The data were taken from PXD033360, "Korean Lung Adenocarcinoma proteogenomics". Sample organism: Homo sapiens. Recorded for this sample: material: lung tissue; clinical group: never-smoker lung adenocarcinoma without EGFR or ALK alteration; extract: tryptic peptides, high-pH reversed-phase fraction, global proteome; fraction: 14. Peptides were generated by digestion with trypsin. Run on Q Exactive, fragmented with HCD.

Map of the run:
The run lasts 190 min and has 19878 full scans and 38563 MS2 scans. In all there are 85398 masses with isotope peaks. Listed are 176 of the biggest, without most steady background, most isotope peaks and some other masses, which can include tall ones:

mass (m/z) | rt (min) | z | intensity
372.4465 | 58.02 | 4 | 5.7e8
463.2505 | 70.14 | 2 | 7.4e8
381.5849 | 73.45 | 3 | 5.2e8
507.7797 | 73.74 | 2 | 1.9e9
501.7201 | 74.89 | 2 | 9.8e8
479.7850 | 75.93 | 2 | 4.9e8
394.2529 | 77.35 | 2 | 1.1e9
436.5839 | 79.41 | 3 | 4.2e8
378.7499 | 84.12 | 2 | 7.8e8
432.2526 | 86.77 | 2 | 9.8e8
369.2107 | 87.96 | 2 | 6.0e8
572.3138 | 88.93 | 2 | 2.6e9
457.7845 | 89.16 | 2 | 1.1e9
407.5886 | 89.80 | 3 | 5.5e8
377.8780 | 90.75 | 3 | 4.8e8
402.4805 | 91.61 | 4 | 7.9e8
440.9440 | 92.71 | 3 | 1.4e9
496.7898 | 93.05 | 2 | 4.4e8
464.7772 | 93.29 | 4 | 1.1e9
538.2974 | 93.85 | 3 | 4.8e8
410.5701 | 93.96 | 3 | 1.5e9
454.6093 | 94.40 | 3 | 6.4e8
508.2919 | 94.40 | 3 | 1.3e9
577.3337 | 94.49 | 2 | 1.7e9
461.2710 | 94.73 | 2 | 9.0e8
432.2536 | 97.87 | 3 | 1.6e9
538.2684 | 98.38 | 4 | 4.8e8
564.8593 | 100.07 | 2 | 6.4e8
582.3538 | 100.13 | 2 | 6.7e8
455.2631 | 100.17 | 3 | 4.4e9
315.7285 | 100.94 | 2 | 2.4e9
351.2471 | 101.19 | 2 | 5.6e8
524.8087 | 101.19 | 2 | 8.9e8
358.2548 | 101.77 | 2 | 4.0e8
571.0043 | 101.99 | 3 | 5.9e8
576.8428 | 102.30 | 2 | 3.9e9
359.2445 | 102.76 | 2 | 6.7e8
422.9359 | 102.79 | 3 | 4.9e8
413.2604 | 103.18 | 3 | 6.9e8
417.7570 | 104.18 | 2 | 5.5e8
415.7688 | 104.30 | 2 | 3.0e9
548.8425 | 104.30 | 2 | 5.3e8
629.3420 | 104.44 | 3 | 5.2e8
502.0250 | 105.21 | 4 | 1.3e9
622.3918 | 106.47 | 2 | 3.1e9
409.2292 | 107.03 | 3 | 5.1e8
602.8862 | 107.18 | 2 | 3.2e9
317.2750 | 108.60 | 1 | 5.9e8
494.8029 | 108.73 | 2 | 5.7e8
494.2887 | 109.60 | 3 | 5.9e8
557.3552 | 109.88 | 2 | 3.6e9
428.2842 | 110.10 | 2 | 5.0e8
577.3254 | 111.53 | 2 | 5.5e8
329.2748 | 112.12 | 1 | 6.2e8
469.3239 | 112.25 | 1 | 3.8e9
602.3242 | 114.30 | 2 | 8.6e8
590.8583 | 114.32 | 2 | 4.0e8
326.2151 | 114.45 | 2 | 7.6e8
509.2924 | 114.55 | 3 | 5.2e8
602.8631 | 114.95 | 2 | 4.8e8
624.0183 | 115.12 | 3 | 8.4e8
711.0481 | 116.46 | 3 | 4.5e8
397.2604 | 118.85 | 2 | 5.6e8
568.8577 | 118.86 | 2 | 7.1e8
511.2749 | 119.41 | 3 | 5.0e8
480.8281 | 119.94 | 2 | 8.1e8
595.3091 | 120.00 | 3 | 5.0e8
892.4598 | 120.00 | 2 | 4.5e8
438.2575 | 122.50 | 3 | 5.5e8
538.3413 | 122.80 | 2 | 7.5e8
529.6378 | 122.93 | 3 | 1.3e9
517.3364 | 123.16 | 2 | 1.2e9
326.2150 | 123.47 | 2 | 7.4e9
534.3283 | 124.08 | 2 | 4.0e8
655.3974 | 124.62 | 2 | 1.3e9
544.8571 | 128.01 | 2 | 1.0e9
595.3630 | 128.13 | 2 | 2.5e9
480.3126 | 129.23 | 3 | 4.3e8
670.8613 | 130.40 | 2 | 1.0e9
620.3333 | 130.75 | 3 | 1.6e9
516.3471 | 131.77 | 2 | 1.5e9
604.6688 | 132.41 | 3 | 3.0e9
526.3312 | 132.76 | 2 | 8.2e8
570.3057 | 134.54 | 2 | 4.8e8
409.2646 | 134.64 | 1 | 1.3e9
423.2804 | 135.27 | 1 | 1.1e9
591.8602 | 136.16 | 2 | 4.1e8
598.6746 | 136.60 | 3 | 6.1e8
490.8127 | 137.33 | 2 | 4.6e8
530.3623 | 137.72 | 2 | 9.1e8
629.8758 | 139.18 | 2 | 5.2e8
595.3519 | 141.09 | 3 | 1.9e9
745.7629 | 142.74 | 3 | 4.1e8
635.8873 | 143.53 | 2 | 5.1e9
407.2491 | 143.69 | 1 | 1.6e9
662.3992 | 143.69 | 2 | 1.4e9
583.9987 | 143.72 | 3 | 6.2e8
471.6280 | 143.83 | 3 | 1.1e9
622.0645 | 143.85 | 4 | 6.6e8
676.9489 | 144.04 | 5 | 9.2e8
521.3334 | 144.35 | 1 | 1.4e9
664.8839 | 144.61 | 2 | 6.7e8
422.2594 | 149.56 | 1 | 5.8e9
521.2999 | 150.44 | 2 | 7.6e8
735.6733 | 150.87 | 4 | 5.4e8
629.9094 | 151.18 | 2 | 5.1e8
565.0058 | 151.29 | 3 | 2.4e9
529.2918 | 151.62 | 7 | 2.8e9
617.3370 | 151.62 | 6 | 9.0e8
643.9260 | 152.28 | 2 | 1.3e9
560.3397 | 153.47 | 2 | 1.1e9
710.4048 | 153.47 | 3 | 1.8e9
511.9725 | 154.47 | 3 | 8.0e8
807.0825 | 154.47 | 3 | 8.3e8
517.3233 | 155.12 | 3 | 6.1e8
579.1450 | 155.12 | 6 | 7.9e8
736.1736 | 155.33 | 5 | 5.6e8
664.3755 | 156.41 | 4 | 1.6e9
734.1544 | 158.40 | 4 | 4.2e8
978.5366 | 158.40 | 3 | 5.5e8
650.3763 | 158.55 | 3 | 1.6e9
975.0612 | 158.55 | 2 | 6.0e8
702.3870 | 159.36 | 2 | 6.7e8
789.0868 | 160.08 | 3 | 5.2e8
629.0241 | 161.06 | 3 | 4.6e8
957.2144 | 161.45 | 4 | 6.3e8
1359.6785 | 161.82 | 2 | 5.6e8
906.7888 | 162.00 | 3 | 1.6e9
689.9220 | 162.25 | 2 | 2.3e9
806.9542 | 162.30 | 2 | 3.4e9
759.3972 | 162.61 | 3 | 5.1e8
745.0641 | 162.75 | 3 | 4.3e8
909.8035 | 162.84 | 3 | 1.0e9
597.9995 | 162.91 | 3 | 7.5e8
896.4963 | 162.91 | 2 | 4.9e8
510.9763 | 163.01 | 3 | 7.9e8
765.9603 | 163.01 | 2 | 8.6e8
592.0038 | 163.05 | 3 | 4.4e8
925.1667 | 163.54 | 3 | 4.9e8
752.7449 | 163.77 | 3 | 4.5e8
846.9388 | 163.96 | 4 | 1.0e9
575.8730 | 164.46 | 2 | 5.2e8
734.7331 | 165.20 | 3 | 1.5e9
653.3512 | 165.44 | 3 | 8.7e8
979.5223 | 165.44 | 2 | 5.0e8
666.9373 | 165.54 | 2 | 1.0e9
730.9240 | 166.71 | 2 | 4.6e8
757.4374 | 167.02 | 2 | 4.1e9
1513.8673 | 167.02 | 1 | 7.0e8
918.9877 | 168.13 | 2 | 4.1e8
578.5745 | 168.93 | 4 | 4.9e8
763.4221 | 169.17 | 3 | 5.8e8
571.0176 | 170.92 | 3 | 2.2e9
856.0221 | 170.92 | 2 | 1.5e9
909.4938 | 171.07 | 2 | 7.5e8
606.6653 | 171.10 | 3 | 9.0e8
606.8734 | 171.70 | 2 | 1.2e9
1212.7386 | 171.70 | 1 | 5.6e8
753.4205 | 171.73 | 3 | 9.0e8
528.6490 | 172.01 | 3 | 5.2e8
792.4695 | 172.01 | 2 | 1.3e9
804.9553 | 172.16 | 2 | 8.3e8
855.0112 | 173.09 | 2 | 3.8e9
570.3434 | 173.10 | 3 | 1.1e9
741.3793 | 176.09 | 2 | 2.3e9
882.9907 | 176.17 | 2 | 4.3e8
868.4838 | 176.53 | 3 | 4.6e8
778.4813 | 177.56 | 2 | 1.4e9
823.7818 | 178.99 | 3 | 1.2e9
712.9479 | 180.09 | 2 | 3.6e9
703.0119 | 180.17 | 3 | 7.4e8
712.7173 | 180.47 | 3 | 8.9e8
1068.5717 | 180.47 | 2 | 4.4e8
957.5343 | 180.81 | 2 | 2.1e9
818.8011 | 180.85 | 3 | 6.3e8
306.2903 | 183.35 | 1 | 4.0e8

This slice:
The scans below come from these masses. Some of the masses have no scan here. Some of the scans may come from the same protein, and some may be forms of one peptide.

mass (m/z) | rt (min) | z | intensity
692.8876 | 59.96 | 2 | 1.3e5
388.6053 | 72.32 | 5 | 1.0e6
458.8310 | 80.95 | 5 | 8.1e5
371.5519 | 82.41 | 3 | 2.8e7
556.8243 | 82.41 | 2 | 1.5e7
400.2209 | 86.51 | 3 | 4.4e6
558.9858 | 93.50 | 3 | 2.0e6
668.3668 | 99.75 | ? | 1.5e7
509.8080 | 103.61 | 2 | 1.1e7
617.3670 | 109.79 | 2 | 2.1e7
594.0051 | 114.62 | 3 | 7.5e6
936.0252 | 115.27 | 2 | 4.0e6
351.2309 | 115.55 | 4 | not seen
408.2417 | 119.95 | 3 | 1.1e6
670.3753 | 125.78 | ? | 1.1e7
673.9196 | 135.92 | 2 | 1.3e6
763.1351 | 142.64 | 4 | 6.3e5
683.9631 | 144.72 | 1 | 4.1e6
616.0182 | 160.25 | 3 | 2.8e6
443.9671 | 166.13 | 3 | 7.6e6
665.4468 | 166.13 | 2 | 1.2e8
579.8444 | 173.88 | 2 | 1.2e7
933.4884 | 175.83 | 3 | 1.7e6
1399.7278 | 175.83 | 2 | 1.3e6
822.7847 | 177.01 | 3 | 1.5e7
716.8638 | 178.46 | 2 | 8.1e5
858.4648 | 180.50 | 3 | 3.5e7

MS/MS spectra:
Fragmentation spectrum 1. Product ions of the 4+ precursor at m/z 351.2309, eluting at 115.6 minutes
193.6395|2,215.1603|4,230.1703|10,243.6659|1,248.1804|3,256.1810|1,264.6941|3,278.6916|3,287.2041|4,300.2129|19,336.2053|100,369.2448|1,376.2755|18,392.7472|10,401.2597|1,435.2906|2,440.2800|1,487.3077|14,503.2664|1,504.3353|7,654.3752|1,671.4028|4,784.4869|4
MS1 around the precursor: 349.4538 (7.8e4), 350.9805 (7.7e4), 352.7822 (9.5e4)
Fragment annotation:
| m/z | ion |
|---|---|
| 193.6395 | b1^2 |
| 230.1703 | cleaved tag |
| 278.6916 | b3^2 |
| 336.2053 | b4^2 |
| 376.2755 | y1 |
| 392.7472 | b5^2 |
| 440.2800 | b2-NH3 |
| 487.3077 | y2-NH3 |
| 504.3353 | y2 |
| 654.3752 | b4-NH3 |
| 671.4028 | b4 |
| 784.4869 | b5 |
Peptide candidates:
1. [+229.1629]-RAVDLIQK[+229.1629] isolated at M+1	firm
From: Flap endonuclease 1 (FEN1, P39748)

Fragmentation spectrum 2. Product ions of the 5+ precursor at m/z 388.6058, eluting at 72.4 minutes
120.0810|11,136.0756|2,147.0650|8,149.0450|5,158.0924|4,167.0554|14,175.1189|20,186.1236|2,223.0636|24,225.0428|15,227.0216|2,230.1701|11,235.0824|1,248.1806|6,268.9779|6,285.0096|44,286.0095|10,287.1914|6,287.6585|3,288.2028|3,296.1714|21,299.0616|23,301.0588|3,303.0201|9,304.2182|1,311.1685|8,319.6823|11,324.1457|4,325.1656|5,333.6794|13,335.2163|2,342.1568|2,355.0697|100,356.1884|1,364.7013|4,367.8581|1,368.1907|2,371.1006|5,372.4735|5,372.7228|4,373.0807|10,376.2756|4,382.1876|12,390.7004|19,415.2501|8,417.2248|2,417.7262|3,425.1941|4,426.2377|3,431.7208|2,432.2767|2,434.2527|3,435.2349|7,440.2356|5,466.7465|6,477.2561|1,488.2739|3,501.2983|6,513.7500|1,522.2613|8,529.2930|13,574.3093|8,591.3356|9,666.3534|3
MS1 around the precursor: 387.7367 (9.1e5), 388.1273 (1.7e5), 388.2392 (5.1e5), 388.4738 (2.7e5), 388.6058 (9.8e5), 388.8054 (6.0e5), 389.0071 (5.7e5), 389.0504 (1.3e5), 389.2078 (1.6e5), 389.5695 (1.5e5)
Fragment annotation:
| m/z | ion |
|---|---|
| 120.0810 | immonium F |
| 136.0756 | immonium Y |
| 158.0924 | y1-NH3 |
| 175.1189 | y1 |
| 230.1701 | cleaved tag |
| 287.1914 | b1 |
| 287.6585 | y4-NH3^2 |
| 296.1714 | y4^2 |
| 325.1656 | b4-NH3^2 |
| 333.6794 | b4^2 |
| 342.1568 | internal GFH |
| 356.1884 | y5-NH3^2 |
| 364.7013 | y5^2 |
| 382.1876 | b5-NH3^2 |
| 390.7004 | b5^2 |
| 415.2501 | b2 |
| 417.2248 | internal PYR |
| 431.7208 | b6-NH3^2 |
| 440.2356 | b6^2 |
| 466.7465 | y7^2 |
| 477.2561 | y3-NH3 |
| 501.2983 | a3 |
| 522.2613 | y8-NH3^2 |
| 529.2930 | b3 |
| 574.3093 | y4-NH3 |
| 591.3356 | y4 |
| 666.3534 | b4 |
Peptide candidates:
1. [+229.1629]-GQNHNVQGFHPYRR	firm
From: DAZ-associated protein 1 (DAZAP1, Q96EP5)

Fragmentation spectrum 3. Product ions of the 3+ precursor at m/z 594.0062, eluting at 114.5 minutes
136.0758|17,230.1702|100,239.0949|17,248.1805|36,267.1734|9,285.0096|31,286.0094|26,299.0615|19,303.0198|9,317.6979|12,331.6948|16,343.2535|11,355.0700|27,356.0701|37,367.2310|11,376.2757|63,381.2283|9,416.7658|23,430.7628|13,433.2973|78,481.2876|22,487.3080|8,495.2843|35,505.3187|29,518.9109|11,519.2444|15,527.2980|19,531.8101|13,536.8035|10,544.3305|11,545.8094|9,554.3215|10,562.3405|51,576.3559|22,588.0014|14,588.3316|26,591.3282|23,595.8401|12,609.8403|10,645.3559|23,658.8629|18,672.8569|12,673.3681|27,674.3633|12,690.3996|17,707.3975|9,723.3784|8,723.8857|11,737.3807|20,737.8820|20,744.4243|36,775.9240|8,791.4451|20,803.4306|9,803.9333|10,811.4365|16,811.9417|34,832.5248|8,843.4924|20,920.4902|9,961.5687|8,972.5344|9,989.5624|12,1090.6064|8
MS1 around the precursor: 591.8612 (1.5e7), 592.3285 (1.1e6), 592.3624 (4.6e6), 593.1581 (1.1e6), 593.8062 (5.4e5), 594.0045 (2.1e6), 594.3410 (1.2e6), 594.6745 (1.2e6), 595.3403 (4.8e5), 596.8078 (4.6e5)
Fragment annotation:
| m/z | ion |
|---|---|
| 230.1702 | cleaved tag |
| 267.1734 | b2^2 |
| 331.6948 | b3^2 |
| 376.2757 | y1 |
| 381.2283 | b4^2 |
| 430.7628 | b5^2 |
| 433.2973 | y2 |
| 495.2843 | b6^2 |
| 536.8035 | b7-H2O^2 |
| 544.3305 | y3-H2O |
| 545.8094 | b7^2 |
| 562.3405 | y3 |
| 588.0014 | prec-H2O^3 |
| 588.3316 | prec-NH3^3 |
| 609.8403 | b8^2 |
| 645.3559 | b3-NH3 |
| 673.3681 | y4-NH3 |
| 674.3633 | b9^2 |
| 690.3996 | y4 |
| 744.4243 | b4-NH3 |
| 791.4451 | y5 |
| 843.4924 | b5-NH3 |
| 920.4902 | y6 |
| 961.5687 | a6 |
| 972.5344 | b6-NH3 |
| 989.5624 | b6 |
| 1090.6064 | b7 |
Peptide candidates:
1. [+229.1629]-FREVVETQEGK[+229.1629]	firm
From: Large ribosomal subunit protein mL66 (MRPS18A, Q9NVS2)

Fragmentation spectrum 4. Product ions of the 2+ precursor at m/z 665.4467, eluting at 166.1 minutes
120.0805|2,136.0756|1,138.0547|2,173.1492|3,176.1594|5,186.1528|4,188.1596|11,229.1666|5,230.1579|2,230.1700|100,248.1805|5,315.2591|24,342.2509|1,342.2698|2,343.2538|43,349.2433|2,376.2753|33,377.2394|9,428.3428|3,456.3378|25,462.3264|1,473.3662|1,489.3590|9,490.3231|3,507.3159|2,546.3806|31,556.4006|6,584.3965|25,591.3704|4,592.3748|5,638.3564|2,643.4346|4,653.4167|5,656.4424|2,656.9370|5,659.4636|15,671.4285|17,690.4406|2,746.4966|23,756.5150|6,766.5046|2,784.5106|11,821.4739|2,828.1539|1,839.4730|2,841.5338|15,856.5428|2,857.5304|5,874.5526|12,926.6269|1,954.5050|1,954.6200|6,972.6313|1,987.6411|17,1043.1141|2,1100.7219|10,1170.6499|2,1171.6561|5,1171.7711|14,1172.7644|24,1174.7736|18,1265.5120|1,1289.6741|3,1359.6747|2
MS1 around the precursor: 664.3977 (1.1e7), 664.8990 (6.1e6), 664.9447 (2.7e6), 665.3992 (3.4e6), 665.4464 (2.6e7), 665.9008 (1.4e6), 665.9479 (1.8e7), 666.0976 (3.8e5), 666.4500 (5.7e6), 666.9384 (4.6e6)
Fragment annotation:
| m/z | ion |
|---|---|
| 230.1700 | cleaved tag |
| 315.2591 | a1 |
| 343.2538 | b1 |
| 376.2753 | y1 |
| 428.3428 | a2 |
| 456.3378 | b2 |
| 489.3590 | y2 |
| 546.3806 | y3 |
| 556.4006 | a3 |
| 584.3965 | b3 |
| 643.4346 | a4 |
| 653.4167 | b4-H2O |
| 656.4424 | prec-H2O^2 |
| 656.9370 | prec-NH3^2 |
| 659.4636 | y4 |
| 671.4285 | b4 |
| 746.4966 | y5 |
| 756.5150 | a5 |
| 766.5046 | b5-H2O |
| 784.5106 | b5 |
| 841.5338 | b6 |
| 856.5428 | y6-H2O |
| 857.5304 | y6-NH3 |
| 874.5526 | y6 |
| 926.6269 | a7 |
| 954.6200 | b7 |
| 987.6411 | y7 |
Peptide candidates:
1. [+229.1629]-LLQSLGLK[+229.1629]	firm
From: Major vault protein (MVP, Q14764)

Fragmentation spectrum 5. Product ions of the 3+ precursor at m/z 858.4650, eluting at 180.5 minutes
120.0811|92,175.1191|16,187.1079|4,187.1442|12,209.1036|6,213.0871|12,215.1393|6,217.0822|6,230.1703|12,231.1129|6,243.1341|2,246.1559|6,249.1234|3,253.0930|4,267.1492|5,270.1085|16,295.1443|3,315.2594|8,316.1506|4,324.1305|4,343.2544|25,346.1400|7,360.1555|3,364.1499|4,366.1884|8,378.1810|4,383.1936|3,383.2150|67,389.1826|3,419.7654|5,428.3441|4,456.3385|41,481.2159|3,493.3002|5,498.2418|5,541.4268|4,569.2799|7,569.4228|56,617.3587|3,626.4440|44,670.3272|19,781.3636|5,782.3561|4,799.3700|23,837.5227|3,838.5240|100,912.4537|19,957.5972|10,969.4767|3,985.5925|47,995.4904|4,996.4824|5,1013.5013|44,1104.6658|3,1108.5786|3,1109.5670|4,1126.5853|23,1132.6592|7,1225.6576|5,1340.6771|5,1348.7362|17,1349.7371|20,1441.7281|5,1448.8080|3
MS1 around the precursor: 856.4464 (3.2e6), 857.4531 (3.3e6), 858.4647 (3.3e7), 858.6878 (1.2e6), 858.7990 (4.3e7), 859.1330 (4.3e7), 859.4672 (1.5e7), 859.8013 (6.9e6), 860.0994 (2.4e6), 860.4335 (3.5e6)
Fragment annotation:
| m/z | ion |
|---|---|
| 120.0811 | immonium F |
| 175.1191 | y1 |
| 187.1442 | internal IT-CO |
| 209.1036 | internal HA |
| 213.0871 | internal PD |
| 215.1393 | internal IT |
| 217.0822 | internal TD |
| 230.1703 | cleaved tag |
| 231.1129 | internal FT-H2O |
| 243.1341 | internal IE |
| 246.1559 | y2 |
| 249.1234 | internal FT |
| 253.0930 | internal DH |
| 267.1492 | internal FF-CO |
| 270.1085 | internal GPD |
| 295.1443 | internal FF |
| 315.2594 | a1 |
| 316.1506 | internal TDV |
| 324.1305 | internal ADH |
| 343.2544 | b1 |
| 346.1400 | internal FTD-H2O |
| 360.1555 | internal PDF |
| 364.1499 | internal FTD |
| 366.1884 | y3-NH3 |
| 383.1936 | internal LGPD |
| 383.2150 | y3 |
| 428.3441 | a2 |
| 456.3385 | b2 |
| 481.2159 | y4-NH3 |
| 498.2418 | y4 |
| 541.4268 | a3 |
| 569.2799 | y5 |
| 569.4228 | b3 |
| 626.4440 | b4 |
| 670.3272 | y6 |
| 781.3636 | y7-H2O |
| 799.3700 | y7 |
| 838.5240 | b6 |
| 912.4537 | y8 |
| 957.5972 | a7 |
| 985.5925 | b7 |
| 995.4904 | y9-H2O |
| 996.4824 | y9-NH3 |
| 1013.5013 | y9 |
| 1104.6658 | a8 |
| 1108.5786 | y10-H2O |
| 1109.5670 | y10-NH3 |
| 1126.5853 | y10 |
| 1132.6592 | b8 |
| 1225.6576 | y11 |
| 1340.6771 | y12 |
| 1348.7362 | b10 |
| 1349.7371 | b10 isotope |
| 1441.7281 | y13 |
Peptide candidates:
1. [+229.1629]-LLLGPDFFTDVITIETADHAR	firm
From: Major vault protein (MVP, Q14764)

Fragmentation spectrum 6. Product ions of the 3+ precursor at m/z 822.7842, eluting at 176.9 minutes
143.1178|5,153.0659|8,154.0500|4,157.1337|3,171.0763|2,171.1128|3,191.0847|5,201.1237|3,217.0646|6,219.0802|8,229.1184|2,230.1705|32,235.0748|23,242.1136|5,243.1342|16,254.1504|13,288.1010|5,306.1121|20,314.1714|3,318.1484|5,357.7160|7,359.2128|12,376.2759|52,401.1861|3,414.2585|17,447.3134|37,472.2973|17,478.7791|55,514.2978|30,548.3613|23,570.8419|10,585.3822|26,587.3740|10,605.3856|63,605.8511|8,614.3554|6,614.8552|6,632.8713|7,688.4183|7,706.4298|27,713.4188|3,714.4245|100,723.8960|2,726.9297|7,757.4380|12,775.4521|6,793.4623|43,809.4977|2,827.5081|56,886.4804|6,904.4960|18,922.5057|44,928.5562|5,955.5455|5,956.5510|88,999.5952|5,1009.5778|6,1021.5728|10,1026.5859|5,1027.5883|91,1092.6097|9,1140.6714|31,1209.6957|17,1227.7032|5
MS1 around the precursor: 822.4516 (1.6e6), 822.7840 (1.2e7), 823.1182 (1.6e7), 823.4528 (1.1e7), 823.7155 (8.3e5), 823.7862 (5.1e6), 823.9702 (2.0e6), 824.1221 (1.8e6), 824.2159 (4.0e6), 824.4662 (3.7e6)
Fragment annotation:
| m/z | ion |
|---|---|
| 143.1178 | internal AV-CO |
| 171.1128 | internal AV |
| 191.0847 | internal M[+15.9949]A-CO |
| 201.1237 | internal LS |
| 217.0646 | internal SM[+15.9949]-H2O |
| 219.0802 | internal M[+15.9949]A |
| 229.1184 | internal VE |
| 230.1705 | cleaved tag |
| 235.0748 | internal SM[+15.9949] |
| 243.1342 | internal LE |
| 288.1010 | internal SM[+15.9949]A-H2O |
| 306.1121 | internal SM[+15.9949]A |
| 314.1714 | internal LEA |
| 318.1484 | internal M[+15.9949]AV |
| 359.2128 | b1 |
| 376.2759 | y1 |
| 447.3134 | y2 |
| 472.2973 | b2 |
| 548.3613 | y3 |
| 585.3822 | b3 |
| 587.3740 | y4-H2O |
| 605.3856 | y4 |
| 688.4183 | y5-H2O |
| 706.4298 | y5 |
| 714.4245 | b4 |
| 775.4521 | y6-H2O |
| 793.4623 | y6 |
| 809.4977 | b5-H2O |
| 827.5081 | b5 |
| 904.4960 | y7-H2O |
| 922.5057 | y7 |
| 928.5562 | a6 |
| 956.5510 | b6 |
| 999.5952 | a7 |
| 1009.5778 | b7-H2O |
| 1021.5728 | y8 |
| 1027.5883 | b7 |
| 1092.6097 | y9 |
| 1140.6714 | b8 |
| 1209.6957 | b9-H2O |
| 1227.7032 | b9 |
Peptide candidates:
1. [+229.1629]-ELLELEALSM[+15.9949]AVESTGTAK[+229.1629]	firm
From: Major vault protein (MVP, Q14764)

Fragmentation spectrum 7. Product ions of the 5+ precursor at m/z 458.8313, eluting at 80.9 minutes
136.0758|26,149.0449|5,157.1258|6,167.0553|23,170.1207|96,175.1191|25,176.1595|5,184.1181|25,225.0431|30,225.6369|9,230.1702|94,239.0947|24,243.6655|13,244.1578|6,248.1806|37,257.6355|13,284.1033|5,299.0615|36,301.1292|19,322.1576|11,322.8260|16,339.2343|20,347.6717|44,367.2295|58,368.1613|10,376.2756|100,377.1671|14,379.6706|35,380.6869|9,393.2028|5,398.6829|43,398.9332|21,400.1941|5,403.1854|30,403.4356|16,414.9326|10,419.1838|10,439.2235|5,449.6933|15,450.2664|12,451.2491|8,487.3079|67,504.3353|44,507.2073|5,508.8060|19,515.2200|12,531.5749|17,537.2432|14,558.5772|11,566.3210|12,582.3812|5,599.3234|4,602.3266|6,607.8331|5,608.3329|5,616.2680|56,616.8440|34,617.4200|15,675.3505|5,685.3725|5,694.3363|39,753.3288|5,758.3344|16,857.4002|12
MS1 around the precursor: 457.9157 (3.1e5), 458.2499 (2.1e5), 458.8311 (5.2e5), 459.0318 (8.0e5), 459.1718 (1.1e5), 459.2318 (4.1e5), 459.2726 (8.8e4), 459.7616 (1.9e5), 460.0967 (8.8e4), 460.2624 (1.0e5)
Fragment annotation:
| m/z | ion |
|---|---|
| 136.0758 | immonium Y |
| 184.1181 | b1^2 |
| 230.1702 | cleaved tag |
| 244.1578 | y2-NH3^2 |
| 257.6355 | b2^2 |
| 322.1576 | b3^2 |
| 339.2343 | a1 |
| 367.2295 | b1 |
| 376.2756 | y1 |
| 379.6706 | b4^2 |
| 400.1941 | internal DRQ |
| 450.2664 | b2-CH4SO |
| 487.3079 | y2-NH3 |
| 504.3353 | y2 |
| 508.8060 | y6^2 |
| 515.2200 | internal DRQD |
| 558.5772 | b11^3 |
| 566.3210 | y7^2 |
| 607.8331 | y8-H2O^2 |
| 608.3329 | y8-NH3^2 |
| 616.8440 | y8^2 |
| 617.4200 | y3 |
| 685.3725 | y9^2 |
| 694.3363 | b4-CH4SO |
| 758.3344 | b4 |
| 857.4002 | b5-CH4SO |
Peptide candidates:
1. [+229.1629]-HM[+15.9949]EDYHTDRQDIQK[+229.1629]	firm
From: Rho guanine nucleotide exchange factor 7 (ARHGEF7, Q14155)

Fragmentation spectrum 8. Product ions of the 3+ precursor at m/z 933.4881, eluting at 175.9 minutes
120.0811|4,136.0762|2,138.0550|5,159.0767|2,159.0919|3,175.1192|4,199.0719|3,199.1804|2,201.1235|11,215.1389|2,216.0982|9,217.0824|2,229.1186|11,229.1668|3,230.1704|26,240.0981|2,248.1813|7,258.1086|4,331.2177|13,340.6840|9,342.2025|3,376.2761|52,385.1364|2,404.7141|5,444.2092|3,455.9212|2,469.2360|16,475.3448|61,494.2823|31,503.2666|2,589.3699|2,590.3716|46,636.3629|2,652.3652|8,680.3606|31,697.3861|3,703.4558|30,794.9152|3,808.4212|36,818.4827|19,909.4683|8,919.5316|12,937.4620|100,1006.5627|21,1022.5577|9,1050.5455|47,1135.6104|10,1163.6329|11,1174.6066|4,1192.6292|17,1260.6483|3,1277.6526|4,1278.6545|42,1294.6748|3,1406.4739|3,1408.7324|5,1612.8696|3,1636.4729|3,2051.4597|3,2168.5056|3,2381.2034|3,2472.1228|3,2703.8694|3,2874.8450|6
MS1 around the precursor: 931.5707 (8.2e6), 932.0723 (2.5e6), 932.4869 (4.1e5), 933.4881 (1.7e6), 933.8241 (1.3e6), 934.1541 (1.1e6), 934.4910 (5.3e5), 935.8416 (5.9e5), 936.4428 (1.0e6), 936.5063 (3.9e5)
Fragment annotation:
| m/z | ion |
|---|---|
| 136.0762 | immonium Y |
| 159.0767 | internal TG |
| 159.0919 | immonium W |
| 199.0719 | internal ES-H2O |
| 201.1235 | internal ID-CO |
| 216.0982 | internal NT |
| 217.0824 | internal ES |
| 229.1186 | internal ID |
| 230.1704 | cleaved tag |
| 240.0981 | internal QE-H2O |
| 258.1086 | internal QE |
| 331.2177 | b1 |
| 342.2025 | internal LID |
| 376.2761 | y1 |
| 444.2092 | internal DLNT |
| 475.3448 | y2 |
| 494.2823 | b2 |
| 590.3716 | y3 |
| 652.3652 | a3 |
| 680.3606 | b3 |
| 703.4558 | y4 |
| 808.4212 | b4 |
| 818.4827 | y5 |
| 909.4683 | a5 |
| 919.5316 | y6 |
| 937.4620 | b5 |
| 1006.5627 | y7 |
| 1022.5577 | a6 |
| 1050.5455 | b6 |
| 1135.6104 | y8 |
| 1163.6329 | b7 |
| 1174.6066 | y9-H2O |
| 1192.6292 | y9 |
| 1260.6483 | b8-H2O |
| 1278.6545 | b8 |
Peptide candidates:
1. [+229.1629]-TYWQELIDLNTGESTDIDVK[+229.1629]	firm
From: [Pyruvate dehydrogenase [acetyl-transferring]]-phosphatase 1, mitochondrial (PDP1, Q9P0J1)

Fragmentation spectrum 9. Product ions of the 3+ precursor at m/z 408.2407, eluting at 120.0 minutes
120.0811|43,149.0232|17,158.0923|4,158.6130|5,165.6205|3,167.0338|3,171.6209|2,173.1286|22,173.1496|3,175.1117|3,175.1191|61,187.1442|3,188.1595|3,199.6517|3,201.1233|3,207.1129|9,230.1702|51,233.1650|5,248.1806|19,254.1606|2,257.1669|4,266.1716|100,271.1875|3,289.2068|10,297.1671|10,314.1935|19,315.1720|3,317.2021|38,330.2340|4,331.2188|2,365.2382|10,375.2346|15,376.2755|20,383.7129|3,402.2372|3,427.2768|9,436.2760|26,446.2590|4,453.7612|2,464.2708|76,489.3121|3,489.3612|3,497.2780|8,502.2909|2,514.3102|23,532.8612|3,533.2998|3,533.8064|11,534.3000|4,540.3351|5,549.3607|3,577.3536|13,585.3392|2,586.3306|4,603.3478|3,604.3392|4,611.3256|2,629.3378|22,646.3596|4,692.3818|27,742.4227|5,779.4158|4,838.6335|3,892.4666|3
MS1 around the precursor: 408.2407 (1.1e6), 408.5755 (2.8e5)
Fragment annotation:
| m/z | ion |
|---|---|
| 120.0811 | immonium F |
| 158.0923 | y1-NH3 |
| 173.1286 | internal SI-CO |
| 175.1191 | y1 |
| 201.1233 | internal SI |
| 230.1702 | cleaved tag |
| 257.1669 | y4-H2O^2 |
| 266.1716 | y4^2 |
| 289.2068 | a1 |
| 314.1935 | y2-NH3 |
| 315.1720 | y5-NH3^2 |
| 317.2021 | b1 |
| 331.2188 | y2 |
| 402.2372 | prec-H2O^3 |
| 427.2768 | y3-NH3 |
| 436.2760 | a2 |
| 446.2590 | b2-H2O |
| 453.7612 | y7^2 |
| 464.2708 | b2 |
| 514.3102 | y4-NH3 |
| 549.3607 | a3 |
| 577.3536 | b3 |
| 629.3378 | y5-NH3 |
| 646.3596 | y5 |
| 692.3818 | b4 |
| 742.4227 | y6-NH3 |
| 779.4158 | b5 |
Peptide candidates:
1. [+229.1629]-SFIN[+0.9840]SIRR	firm
From: Collagen alpha-6(VI) chain (COL6A6, A6NMZ7)

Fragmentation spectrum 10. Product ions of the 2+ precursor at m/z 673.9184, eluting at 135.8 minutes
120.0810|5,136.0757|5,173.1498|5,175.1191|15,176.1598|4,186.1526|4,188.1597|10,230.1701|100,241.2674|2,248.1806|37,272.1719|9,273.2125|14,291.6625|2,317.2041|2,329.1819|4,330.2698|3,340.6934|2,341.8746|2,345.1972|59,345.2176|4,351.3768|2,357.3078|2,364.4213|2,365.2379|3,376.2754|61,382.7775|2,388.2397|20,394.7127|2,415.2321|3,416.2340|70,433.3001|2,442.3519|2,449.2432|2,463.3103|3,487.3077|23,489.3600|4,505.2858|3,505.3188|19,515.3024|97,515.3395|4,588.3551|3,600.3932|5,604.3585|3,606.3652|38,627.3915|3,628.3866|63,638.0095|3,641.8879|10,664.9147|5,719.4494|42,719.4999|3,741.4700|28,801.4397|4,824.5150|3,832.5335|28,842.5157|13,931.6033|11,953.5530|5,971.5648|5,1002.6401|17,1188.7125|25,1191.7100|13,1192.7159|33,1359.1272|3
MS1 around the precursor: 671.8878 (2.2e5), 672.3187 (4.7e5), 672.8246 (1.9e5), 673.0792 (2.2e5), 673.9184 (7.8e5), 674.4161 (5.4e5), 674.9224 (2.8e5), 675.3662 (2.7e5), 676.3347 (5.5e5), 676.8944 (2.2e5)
Fragment annotation:
| m/z | ion |
|---|---|
| 230.1701 | cleaved tag |
| 317.2041 | a1 |
| 345.1972 | b1 |
| 376.2754 | y1 |
| 388.2397 | a2 |
| 416.2340 | b2 |
| 487.3077 | a3 |
| 505.3188 | y2 |
| 515.3024 | b3 |
| 588.3551 | y3-H2O |
| 600.3932 | a4 |
| 606.3652 | y3 |
| 628.3866 | b4 |
| 664.9147 | prec-H2O^2 |
| 719.4494 | y4 |
| 741.4700 | b5 |
| 824.5150 | b6-H2O |
| 832.5335 | y5 |
| 842.5157 | b6 |
| 931.6033 | y6 |
| 953.5530 | b7-H2O |
| 971.5648 | b7 |
| 1002.6401 | y7 |
Peptide candidates:
1. [+229.1629]-DAVILTEK[+229.1629]	firm
From: Major vault protein (MVP, Q14764)

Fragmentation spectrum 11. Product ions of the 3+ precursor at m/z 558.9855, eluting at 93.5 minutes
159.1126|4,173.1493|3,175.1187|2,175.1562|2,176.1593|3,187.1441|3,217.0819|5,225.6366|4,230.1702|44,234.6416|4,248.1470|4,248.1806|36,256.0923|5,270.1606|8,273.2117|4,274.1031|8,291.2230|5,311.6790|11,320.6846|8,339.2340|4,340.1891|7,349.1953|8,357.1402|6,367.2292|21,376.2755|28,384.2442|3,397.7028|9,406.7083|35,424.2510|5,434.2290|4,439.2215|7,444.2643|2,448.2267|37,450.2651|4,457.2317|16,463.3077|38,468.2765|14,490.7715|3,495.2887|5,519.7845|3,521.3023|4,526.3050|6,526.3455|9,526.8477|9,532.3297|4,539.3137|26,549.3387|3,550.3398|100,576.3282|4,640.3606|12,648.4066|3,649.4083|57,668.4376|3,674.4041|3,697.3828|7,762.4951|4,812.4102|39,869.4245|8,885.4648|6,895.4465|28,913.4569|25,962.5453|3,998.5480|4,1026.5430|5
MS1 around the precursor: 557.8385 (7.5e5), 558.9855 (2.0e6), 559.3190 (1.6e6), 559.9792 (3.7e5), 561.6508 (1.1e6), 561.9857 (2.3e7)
Fragment annotation:
| m/z | ion |
|---|---|
| 217.0819 | internal DT |
| 225.6366 | b2-H2O^2 |
| 230.1702 | cleaved tag |
| 234.6416 | b2^2 |
| 256.0923 | internal TGD-H2O |
| 270.1606 | b3^2 |
| 274.1031 | internal TGD |
| 311.6790 | b4-H2O^2 |
| 320.6846 | b4^2 |
| 339.2340 | a1 |
| 340.1891 | b5-H2O^2 |
| 349.1953 | b5^2 |
| 367.2292 | b1 |
| 376.2755 | y1 |
| 397.7028 | b6-H2O^2 |
| 406.7083 | b6^2 |
| 448.2267 | b7-H2O^2 |
| 450.2651 | b2-H2O |
| 457.2317 | b7^2 |
| 463.3077 | y2 |
| 468.2765 | b2 |
| 521.3023 | b3-H2O |
| 532.3297 | y3-H2O |
| 539.3137 | b3 |
| 550.3398 | y3 |
| 640.3606 | b4 |
| 649.4083 | y4 |
| 697.3828 | b5 |
| 762.4951 | y5 |
| 812.4102 | b6 |
| 885.4648 | a7 |
| 895.4465 | b7-H2O |
| 913.4569 | b7 |
| 998.5480 | a8 |
| 1026.5430 | b8 |
Peptide candidates:
1. [+229.1629]-HTATGDTIVSSK[+229.1629]	firm
From: Ribosome-releasing factor 2, mitochondrial (GFM2, Q969S9)

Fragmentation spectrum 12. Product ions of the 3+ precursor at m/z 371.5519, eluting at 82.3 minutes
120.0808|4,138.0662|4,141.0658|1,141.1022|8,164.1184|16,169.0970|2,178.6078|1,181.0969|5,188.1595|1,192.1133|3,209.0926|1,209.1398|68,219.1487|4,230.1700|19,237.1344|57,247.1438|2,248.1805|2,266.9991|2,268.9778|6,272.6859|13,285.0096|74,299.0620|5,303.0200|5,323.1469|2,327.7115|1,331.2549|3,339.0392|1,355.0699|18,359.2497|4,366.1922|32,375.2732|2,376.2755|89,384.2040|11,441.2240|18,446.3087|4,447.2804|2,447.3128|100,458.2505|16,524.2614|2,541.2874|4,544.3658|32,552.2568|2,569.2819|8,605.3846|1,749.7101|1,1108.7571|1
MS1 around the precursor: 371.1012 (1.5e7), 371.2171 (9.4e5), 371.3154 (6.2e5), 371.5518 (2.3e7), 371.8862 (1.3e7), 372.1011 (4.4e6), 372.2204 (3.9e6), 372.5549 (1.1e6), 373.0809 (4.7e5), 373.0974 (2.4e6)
Fragment annotation:
| m/z | ion |
|---|---|
| 120.0808 | immonium F |
| 141.1022 | internal PA-CO |
| 169.0970 | internal PA |
| 209.1398 | a2 |
| 219.1487 | internal VF-CO |
| 230.1700 | cleaved tag |
| 237.1344 | b2 |
| 247.1438 | internal VF |
| 272.6859 | y3^2 |
| 359.2497 | y1-NH3 |
| 366.1922 | b3-H2O |
| 376.2755 | y1 |
| 384.2040 | b3 |
| 441.2240 | b4 |
| 447.3128 | y2 |
| 541.2874 | a5 |
| 544.3658 | y3 |
| 552.2568 | b5-NH3 |
| 569.2819 | b5 |
Peptide candidates:
1. HVFGQPAK[+229.1629]	firm
From: Coronin-1A (CORO1A, P31146)

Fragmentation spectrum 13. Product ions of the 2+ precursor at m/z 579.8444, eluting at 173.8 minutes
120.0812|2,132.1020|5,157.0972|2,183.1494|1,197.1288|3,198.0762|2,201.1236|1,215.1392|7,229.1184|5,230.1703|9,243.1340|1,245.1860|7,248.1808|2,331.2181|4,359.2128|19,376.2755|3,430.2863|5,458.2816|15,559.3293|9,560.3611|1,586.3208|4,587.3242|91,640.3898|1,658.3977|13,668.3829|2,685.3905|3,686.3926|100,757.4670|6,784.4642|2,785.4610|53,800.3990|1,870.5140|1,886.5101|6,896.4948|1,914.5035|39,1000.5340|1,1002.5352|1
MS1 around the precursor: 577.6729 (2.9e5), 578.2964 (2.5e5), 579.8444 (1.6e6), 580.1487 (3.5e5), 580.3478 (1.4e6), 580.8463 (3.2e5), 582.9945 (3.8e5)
Fragment annotation:
| m/z | ion |
|---|---|
| 132.1020 | y1 |
| 201.1236 | internal VE-CO |
| 215.1392 | internal EI-CO |
| 229.1184 | internal VE |
| 230.1703 | cleaved tag |
| 243.1340 | internal EI |
| 245.1860 | y2 |
| 331.2181 | a1 |
| 359.2128 | b1 |
| 430.2863 | a2 |
| 458.2816 | b2 |
| 559.3293 | a3 |
| 587.3242 | b3 |
| 658.3977 | a4 |
| 668.3829 | b4-H2O |
| 686.3926 | b4 |
| 757.4670 | a5 |
| 785.4610 | b5 |
| 886.5101 | a6 |
| 896.4948 | b6-H2O |
| 914.5035 | b6 |
Peptide candidates:
1. [+229.1629]-EVEVVEII	firm
From: Major vault protein (MVP, Q14764)

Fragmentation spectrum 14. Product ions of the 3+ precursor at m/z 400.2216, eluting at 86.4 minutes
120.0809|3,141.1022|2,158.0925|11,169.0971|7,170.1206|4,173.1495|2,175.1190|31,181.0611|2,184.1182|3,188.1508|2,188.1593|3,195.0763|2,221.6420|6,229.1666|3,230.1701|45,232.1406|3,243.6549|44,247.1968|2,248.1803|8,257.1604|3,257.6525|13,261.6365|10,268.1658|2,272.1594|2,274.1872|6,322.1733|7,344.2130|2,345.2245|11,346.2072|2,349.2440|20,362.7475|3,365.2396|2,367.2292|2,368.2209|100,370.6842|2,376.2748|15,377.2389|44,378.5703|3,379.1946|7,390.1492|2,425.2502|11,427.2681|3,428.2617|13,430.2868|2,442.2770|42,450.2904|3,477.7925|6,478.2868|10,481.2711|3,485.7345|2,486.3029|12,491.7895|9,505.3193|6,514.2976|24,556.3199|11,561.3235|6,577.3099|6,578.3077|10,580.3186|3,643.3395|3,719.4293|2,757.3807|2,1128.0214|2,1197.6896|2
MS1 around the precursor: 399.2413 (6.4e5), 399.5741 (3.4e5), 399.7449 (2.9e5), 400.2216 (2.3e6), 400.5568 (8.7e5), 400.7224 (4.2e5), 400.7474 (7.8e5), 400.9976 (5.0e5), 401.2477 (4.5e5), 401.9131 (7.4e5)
Fragment annotation:
| m/z | ion |
|---|---|
| 120.0809 | immonium F |
| 141.1022 | internal PA-CO |
| 158.0925 | y1-NH3 |
| 169.0971 | internal PA |
| 175.1190 | y1 |
| 221.6420 | y4^2 |
| 230.1701 | cleaved tag |
| 257.1604 | y2-NH3 |
| 257.6525 | b2^2 |
| 268.1658 | internal PAV |
| 274.1872 | y2 |
| 322.1733 | b3^2 |
| 345.2245 | y3 |
| 349.2440 | a1 |
| 370.6842 | b4-NH3^2 |
| 377.2389 | b1 |
| 379.1946 | b4^2 |
| 425.2502 | y4-NH3 |
| 442.2770 | y4 |
| 486.3029 | a2 |
| 514.2976 | b2 |
| 556.3199 | y5 |
| 643.3395 | b3 |
| 757.3807 | b4 |
Peptide candidates:
1. [+229.1629]-FHENPAVR	firm
From: Exocyst complex component 3-like protein 2 (EXOC3L2, Q2M3D2)

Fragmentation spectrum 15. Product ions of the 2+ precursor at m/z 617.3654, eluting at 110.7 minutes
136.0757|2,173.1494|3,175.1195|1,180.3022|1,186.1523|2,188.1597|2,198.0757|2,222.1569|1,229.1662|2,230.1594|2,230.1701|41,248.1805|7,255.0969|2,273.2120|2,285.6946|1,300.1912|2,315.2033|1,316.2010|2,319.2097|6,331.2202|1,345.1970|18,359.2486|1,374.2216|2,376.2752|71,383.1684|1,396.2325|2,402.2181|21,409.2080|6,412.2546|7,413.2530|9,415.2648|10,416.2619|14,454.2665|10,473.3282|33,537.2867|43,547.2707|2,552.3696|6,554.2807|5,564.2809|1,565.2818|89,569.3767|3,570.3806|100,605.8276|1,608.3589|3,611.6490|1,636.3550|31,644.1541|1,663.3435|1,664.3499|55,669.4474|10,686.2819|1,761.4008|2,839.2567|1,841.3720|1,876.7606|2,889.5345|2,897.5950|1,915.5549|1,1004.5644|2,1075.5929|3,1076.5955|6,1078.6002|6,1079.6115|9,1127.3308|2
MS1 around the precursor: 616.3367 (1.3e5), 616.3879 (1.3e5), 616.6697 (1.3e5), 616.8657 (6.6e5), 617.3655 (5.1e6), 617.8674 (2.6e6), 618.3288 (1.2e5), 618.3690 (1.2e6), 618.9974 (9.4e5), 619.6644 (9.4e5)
Fragment annotation:
| m/z | ion |
|---|---|
| 136.0757 | immonium Y |
| 230.1701 | cleaved tag |
| 345.1970 | b1 |
| 359.2486 | y1-NH3 |
| 374.2216 | a2 |
| 376.2752 | y1 |
| 402.2181 | b2 |
| 473.3282 | y2 |
| 537.2867 | a3 |
| 547.2707 | b3-H2O |
| 552.3696 | y3-H2O |
| 565.2818 | b3 |
| 570.3806 | y3 |
| 608.3589 | prec-H2O^2 |
| 636.3550 | a4 |
| 664.3499 | b4 |
| 669.4474 | y4 |
| 761.4008 | b5 |
| 889.5345 | y6 |
Peptide candidates:
1. [+229.1629]-DGYVPPK[+229.1629]	firm
From: Coronin-1A (CORO1A, P31146) (or a close relative)

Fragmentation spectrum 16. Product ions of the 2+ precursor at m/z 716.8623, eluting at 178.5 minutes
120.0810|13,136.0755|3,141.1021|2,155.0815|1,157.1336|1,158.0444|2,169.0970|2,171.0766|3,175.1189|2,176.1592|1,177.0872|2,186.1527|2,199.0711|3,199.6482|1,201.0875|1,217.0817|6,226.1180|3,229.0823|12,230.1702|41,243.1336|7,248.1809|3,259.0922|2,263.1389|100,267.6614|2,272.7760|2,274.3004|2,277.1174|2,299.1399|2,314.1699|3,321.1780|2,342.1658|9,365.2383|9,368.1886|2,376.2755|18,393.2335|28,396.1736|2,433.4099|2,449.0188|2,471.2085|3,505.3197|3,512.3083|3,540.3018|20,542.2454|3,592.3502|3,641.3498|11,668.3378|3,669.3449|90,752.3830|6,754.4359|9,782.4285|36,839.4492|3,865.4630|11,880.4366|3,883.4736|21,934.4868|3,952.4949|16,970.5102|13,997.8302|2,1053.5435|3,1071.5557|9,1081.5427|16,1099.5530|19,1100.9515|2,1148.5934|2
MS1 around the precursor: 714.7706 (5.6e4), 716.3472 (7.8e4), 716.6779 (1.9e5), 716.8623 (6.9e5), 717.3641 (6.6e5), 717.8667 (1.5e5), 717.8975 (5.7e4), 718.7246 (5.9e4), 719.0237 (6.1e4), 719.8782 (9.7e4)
Fragment annotation:
| m/z | ion |
|---|---|
| 120.0810 | immonium F |
| 136.0755 | immonium Y |
| 141.1021 | internal AP-CO |
| 169.0970 | internal AP |
| 199.0711 | internal SE-H2O |
| 201.0875 | internal EA |
| 217.0817 | internal SE |
| 230.1702 | cleaved tag |
| 243.1336 | internal EI |
| 263.1389 | y2 |
| 277.1174 | internal FE |
| 365.2383 | a1 |
| 393.2335 | b1 |
| 512.3083 | a2 |
| 540.3018 | b2 |
| 641.3498 | a3 |
| 669.3449 | b3 |
| 754.4359 | a4 |
| 782.4285 | b4 |
| 865.4630 | b5-H2O |
| 883.4736 | b5 |
| 952.4949 | b6-H2O |
| 970.5102 | b6 |
| 1071.5557 | a7 |
| 1081.5427 | b7-H2O |
| 1099.5530 | b7 |
Peptide candidates:
1. [+229.1629]-YFEITSEAPF	firm
From: Coronin-1A (CORO1A, P31146)

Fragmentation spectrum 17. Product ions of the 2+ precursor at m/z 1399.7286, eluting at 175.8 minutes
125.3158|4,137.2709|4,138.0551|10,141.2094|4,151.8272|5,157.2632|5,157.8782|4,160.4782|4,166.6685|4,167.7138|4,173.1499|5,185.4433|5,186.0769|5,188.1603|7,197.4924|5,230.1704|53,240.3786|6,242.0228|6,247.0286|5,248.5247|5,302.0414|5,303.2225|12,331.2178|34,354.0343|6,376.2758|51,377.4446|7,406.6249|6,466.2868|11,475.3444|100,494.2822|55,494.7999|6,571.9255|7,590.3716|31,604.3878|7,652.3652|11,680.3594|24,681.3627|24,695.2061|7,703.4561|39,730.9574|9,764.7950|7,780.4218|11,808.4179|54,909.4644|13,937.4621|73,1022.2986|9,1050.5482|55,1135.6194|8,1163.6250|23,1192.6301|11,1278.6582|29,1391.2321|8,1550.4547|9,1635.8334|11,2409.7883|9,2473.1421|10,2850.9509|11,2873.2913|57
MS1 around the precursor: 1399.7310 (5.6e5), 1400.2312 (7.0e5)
The same neutral mass as scan 8, in a different charge state and at about the same time. Shared peaks include that scan's b6, b7, b8, y1, y2, y3, y4 and y9.
Fragment annotation:
| m/z | ion |
|---|---|
| 230.1704 | cleaved tag |
| 303.2225 | a1 |
| 331.2178 | b1 |
| 376.2758 | y1 |
| 466.2868 | a2 |
| 475.3444 | y2 |
| 494.2822 | b2 |
| 590.3716 | y3 |
| 652.3652 | a3 |
| 680.3594 | b3 |
| 703.4561 | y4 |
| 780.4218 | a4 |
| 808.4179 | b4 |
| 909.4644 | a5 |
| 937.4621 | b5 |
| 1050.5482 | b6 |
| 1163.6250 | b7 |
| 1192.6301 | y9 |
| 1278.6582 | b8 |
| 1635.8334 | y13 |
Peptide candidates:
1. [+229.1629]-TYWQELIDLNTGESTDIDVK[+229.1629]	firm
From: [Pyruvate dehydrogenase [acetyl-transferring]]-phosphatase 1, mitochondrial (PDP1, Q9P0J1)

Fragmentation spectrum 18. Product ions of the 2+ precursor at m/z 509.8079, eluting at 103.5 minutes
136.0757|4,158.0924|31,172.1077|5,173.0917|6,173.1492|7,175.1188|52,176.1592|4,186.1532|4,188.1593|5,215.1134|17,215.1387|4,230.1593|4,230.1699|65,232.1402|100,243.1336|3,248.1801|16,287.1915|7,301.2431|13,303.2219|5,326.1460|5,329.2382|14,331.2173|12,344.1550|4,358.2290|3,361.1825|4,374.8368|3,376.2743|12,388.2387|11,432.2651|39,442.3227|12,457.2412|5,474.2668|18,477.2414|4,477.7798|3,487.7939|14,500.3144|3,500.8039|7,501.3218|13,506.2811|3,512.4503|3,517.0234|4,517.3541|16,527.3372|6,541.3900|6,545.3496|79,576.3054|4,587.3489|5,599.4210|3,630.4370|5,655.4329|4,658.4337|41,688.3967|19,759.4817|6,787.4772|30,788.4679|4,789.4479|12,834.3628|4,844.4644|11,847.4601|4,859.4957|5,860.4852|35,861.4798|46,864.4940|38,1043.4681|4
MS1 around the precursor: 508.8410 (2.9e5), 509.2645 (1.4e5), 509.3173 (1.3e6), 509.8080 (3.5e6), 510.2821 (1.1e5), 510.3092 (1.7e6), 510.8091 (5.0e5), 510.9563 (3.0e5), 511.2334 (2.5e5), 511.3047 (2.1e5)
Fragment annotation:
| m/z | ion |
|---|---|
| 158.0924 | y1-NH3 |
| 175.1188 | y1 |
| 215.1134 | y2-NH3 |
| 215.1387 | internal TI |
| 230.1699 | cleaved tag |
| 232.1402 | y2 |
| 243.1336 | internal IE |
| 303.2219 | a1 |
| 331.2173 | b1 |
| 344.1550 | y3-NH3 |
| 361.1825 | y3 |
| 432.2651 | b2 |
| 457.2412 | y4-NH3 |
| 474.2668 | y4 |
| 500.8039 | prec-H2O^2 |
| 517.3541 | a3 |
| 527.3372 | b3-H2O |
| 545.3496 | b3 |
| 587.3489 | y5 |
| 630.4370 | a4 |
| 658.4337 | b4 |
| 688.3967 | y6 |
| 759.4817 | a5 |
| 787.4772 | b5 |
Peptide candidates:
1. [+229.1629]-TTIIEGR	firm
From: Large ribosomal subunit protein mL66 (MRPS18A, Q9NVS2)

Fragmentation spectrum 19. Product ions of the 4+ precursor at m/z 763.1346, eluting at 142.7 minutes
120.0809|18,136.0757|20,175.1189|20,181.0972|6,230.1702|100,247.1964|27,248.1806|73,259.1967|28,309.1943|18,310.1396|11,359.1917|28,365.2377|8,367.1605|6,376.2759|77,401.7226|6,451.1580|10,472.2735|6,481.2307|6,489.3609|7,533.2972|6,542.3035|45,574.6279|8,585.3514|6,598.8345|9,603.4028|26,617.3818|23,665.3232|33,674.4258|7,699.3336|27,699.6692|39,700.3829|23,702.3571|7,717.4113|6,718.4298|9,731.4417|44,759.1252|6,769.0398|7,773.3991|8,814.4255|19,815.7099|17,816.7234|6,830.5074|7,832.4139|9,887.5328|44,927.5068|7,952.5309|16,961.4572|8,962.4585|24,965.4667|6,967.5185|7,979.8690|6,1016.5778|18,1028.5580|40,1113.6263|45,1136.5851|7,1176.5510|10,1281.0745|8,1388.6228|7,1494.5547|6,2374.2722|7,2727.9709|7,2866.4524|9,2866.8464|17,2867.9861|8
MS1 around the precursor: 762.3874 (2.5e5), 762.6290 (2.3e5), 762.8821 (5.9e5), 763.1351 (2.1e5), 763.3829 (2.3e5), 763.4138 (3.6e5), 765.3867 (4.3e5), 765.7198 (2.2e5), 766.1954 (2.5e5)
Fragment annotation: -
Peptide candidates: not identified

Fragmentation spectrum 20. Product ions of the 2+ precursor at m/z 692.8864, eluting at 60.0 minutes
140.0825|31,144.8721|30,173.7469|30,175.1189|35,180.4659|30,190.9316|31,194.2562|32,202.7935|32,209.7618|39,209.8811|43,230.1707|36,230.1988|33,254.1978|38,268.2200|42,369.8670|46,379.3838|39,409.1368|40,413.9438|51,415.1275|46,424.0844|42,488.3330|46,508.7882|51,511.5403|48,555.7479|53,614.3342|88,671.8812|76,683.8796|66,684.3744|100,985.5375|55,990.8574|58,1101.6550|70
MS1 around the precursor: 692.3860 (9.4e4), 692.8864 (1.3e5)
Fragment annotation: -
Peptide candidates: not identified

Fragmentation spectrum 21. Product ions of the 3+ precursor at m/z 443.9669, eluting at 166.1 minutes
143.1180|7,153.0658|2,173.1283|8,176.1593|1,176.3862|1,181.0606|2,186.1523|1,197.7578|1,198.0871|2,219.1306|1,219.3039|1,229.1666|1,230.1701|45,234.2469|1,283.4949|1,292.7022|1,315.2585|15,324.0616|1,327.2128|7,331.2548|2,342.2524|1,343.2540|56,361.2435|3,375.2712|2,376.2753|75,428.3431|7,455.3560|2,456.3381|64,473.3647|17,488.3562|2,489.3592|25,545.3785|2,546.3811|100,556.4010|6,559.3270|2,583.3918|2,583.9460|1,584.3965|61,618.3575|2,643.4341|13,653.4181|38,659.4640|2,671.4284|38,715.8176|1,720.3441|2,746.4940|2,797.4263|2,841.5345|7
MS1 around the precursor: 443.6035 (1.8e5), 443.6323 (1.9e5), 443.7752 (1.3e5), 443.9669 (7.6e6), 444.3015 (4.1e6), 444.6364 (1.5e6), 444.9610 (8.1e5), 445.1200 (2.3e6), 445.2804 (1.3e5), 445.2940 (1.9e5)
The same neutral mass as scan 4, in a different charge state and at about the same time. The peaks in common include that scan's b3, b4, b6, y1, y2, y3, y4 and y5.
Fragment annotation:
| m/z | ion |
|---|---|
| 230.1701 | cleaved tag |
| 315.2585 | a1 |
| 343.2540 | b1 |
| 376.2753 | y1 |
| 428.3431 | a2 |
| 456.3381 | b2 |
| 489.3592 | y2 |
| 546.3811 | y3 |
| 556.4010 | a3 |
| 584.3965 | b3 |
| 643.4341 | a4 |
| 653.4181 | b4-H2O |
| 659.4640 | y4 |
| 671.4284 | b4 |
| 746.4940 | y5 |
| 841.5345 | b6 |
Peptide candidates:
1. [+229.1629]-LLQSLGLK[+229.1629]	firm
From: Major vault protein (MVP, Q14764)

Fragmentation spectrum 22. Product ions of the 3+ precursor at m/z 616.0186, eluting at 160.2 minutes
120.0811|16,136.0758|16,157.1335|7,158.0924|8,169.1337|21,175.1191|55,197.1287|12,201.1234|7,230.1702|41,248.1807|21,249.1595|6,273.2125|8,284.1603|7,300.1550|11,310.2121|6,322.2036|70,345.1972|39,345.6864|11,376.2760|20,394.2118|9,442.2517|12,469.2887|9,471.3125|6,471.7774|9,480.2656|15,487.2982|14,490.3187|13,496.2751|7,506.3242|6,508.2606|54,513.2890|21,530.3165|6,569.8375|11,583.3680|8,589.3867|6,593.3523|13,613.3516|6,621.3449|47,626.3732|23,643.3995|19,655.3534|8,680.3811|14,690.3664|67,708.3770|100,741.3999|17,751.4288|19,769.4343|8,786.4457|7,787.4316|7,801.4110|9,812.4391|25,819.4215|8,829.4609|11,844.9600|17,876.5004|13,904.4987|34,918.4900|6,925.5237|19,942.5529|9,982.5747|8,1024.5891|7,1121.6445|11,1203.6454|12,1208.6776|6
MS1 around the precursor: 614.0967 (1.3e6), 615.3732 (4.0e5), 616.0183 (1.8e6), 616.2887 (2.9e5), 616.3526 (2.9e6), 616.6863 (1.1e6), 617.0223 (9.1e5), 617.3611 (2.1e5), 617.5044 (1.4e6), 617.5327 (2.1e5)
Fragment annotation:
| m/z | ion |
|---|---|
| 136.0758 | immonium Y |
| 158.0924 | y1-NH3 |
| 169.1337 | internal PV-CO |
| 175.1191 | y1 |
| 197.1287 | internal PV |
| 201.1234 | internal LS |
| 230.1702 | cleaved tag |
| 284.1603 | internal SPV |
| 300.1550 | internal LAD |
| 310.2121 | internal PVL |
| 322.2036 | y5^2 |
| 345.1972 | b1 |
| 442.2517 | y3-NH3 |
| 469.2887 | internal LAQR |
| 471.7774 | y8^2 |
| 480.2656 | a2 |
| 496.2751 | internal PVLAD |
| 508.2606 | b2 |
| 513.2890 | y4-NH3 |
| 530.3165 | y4 |
| 569.8375 | y10^2 |
| 593.3523 | a3 |
| 613.3516 | y11^2 |
| 621.3449 | b3 |
| 626.3732 | y5-NH3 |
| 643.3995 | y5 |
| 680.3811 | a4 |
| 690.3664 | b4-H2O |
| 708.3770 | b4 |
| 741.3999 | y6-NH3 |
| 751.4288 | y13^2 |
| 812.4391 | y7-NH3 |
| 829.4609 | y7 |
| 876.5004 | a6 |
| 904.4987 | b6 |
| 925.5237 | y8-NH3 |
| 942.5529 | y8 |
| 1024.5891 | y9-NH3 |
| 1121.6445 | y10-NH3 |
| 1203.6454 | b9 |
| 1208.6776 | y11-NH3 |
Peptide candidates:
1. [+229.1629]-DYLSPVLADLAQRR	firm
From: Ribosome-releasing factor 2, mitochondrial (GFM2, Q969S9)

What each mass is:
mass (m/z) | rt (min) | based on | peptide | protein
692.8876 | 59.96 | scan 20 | unknown | -
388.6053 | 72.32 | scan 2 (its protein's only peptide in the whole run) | [+229.1629]-GQNHNVQGFHPYRR | DAZAP1 (rests on one peptide)
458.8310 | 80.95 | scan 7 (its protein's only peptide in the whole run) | [+229.1629]-HM[+15.9949]EDYHTDRQDIQK[+229.1629] | ARHGEF7 (rests on one peptide)
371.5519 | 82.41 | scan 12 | HVFGQPAK[+229.1629] | CORO1A
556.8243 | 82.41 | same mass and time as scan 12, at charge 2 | HVFGQPAK[+229.1629] | CORO1A
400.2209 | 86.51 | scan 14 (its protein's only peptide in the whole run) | [+229.1629]-FHENPAVR | EXOC3L2 (rests on one peptide)
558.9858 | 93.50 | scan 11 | [+229.1629]-HTATGDTIVSSK[+229.1629] | GFM2
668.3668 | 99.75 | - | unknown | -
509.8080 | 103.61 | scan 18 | [+229.1629]-TTIIEGR | MRPS18A
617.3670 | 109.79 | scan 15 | [+229.1629]-DGYVPPK[+229.1629] | CORO1A (or a close relative)
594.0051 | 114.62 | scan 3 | [+229.1629]-FREVVETQEGK[+229.1629] | MRPS18A
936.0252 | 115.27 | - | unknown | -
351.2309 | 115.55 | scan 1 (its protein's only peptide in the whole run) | [+229.1629]-RAVDLIQK[+229.1629] isolated at M+1 | FEN1 (rests on one peptide)
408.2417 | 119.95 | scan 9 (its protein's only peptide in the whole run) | [+229.1629]-SFIN[+0.9840]SIRR | COL6A6 (rests on one peptide)
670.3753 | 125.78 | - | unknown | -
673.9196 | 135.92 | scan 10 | [+229.1629]-DAVILTEK[+229.1629] | MVP
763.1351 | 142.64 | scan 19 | unknown | -
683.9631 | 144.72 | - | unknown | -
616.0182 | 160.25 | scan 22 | [+229.1629]-DYLSPVLADLAQRR | GFM2
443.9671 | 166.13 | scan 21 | [+229.1629]-LLQSLGLK[+229.1629] | MVP
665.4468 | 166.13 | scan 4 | [+229.1629]-LLQSLGLK[+229.1629] | MVP
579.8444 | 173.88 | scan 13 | [+229.1629]-EVEVVEII | MVP
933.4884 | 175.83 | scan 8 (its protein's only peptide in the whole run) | [+229.1629]-TYWQELIDLNTGESTDIDVK[+229.1629] | PDP1 (rests on one peptide)
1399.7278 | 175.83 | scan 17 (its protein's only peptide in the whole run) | [+229.1629]-TYWQELIDLNTGESTDIDVK[+229.1629] | PDP1 (rests on one peptide)
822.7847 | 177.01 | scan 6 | [+229.1629]-ELLELEALSM[+15.9949]AVESTGTAK[+229.1629] | MVP
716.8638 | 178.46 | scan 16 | [+229.1629]-YFEITSEAPF | CORO1A
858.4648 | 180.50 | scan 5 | [+229.1629]-LLLGPDFFTDVITIETADHAR | MVP

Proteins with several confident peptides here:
- Scans 3 and 18: 2 peptides of Large ribosomal subunit protein mL66 (MRPS18A, Q9NVS2). These scans cover residues 35-52 of its 196 residues.
- Scans 4, 5, 6, 10, 13 and 21: 5 peptides of Major vault protein (MVP, Q14764). These scans cover residues 156-163, 217-224, 516-536, 705-723 and 821-828 of its 893 residues.
- Scans 11 and 22: 2 peptides of Ribosome-releasing factor 2, mitochondrial (GFM2, Q969S9). These scans cover residues 440-451 and 699-712 of its 779 residues.
- Scans 12, 15 and 16: 3 peptides of Coronin-1A (CORO1A, P31146). These scans cover residues 13-20, 294-303 and 394-400 of its 461 residues. 1 of the peptides could also come from a close relative.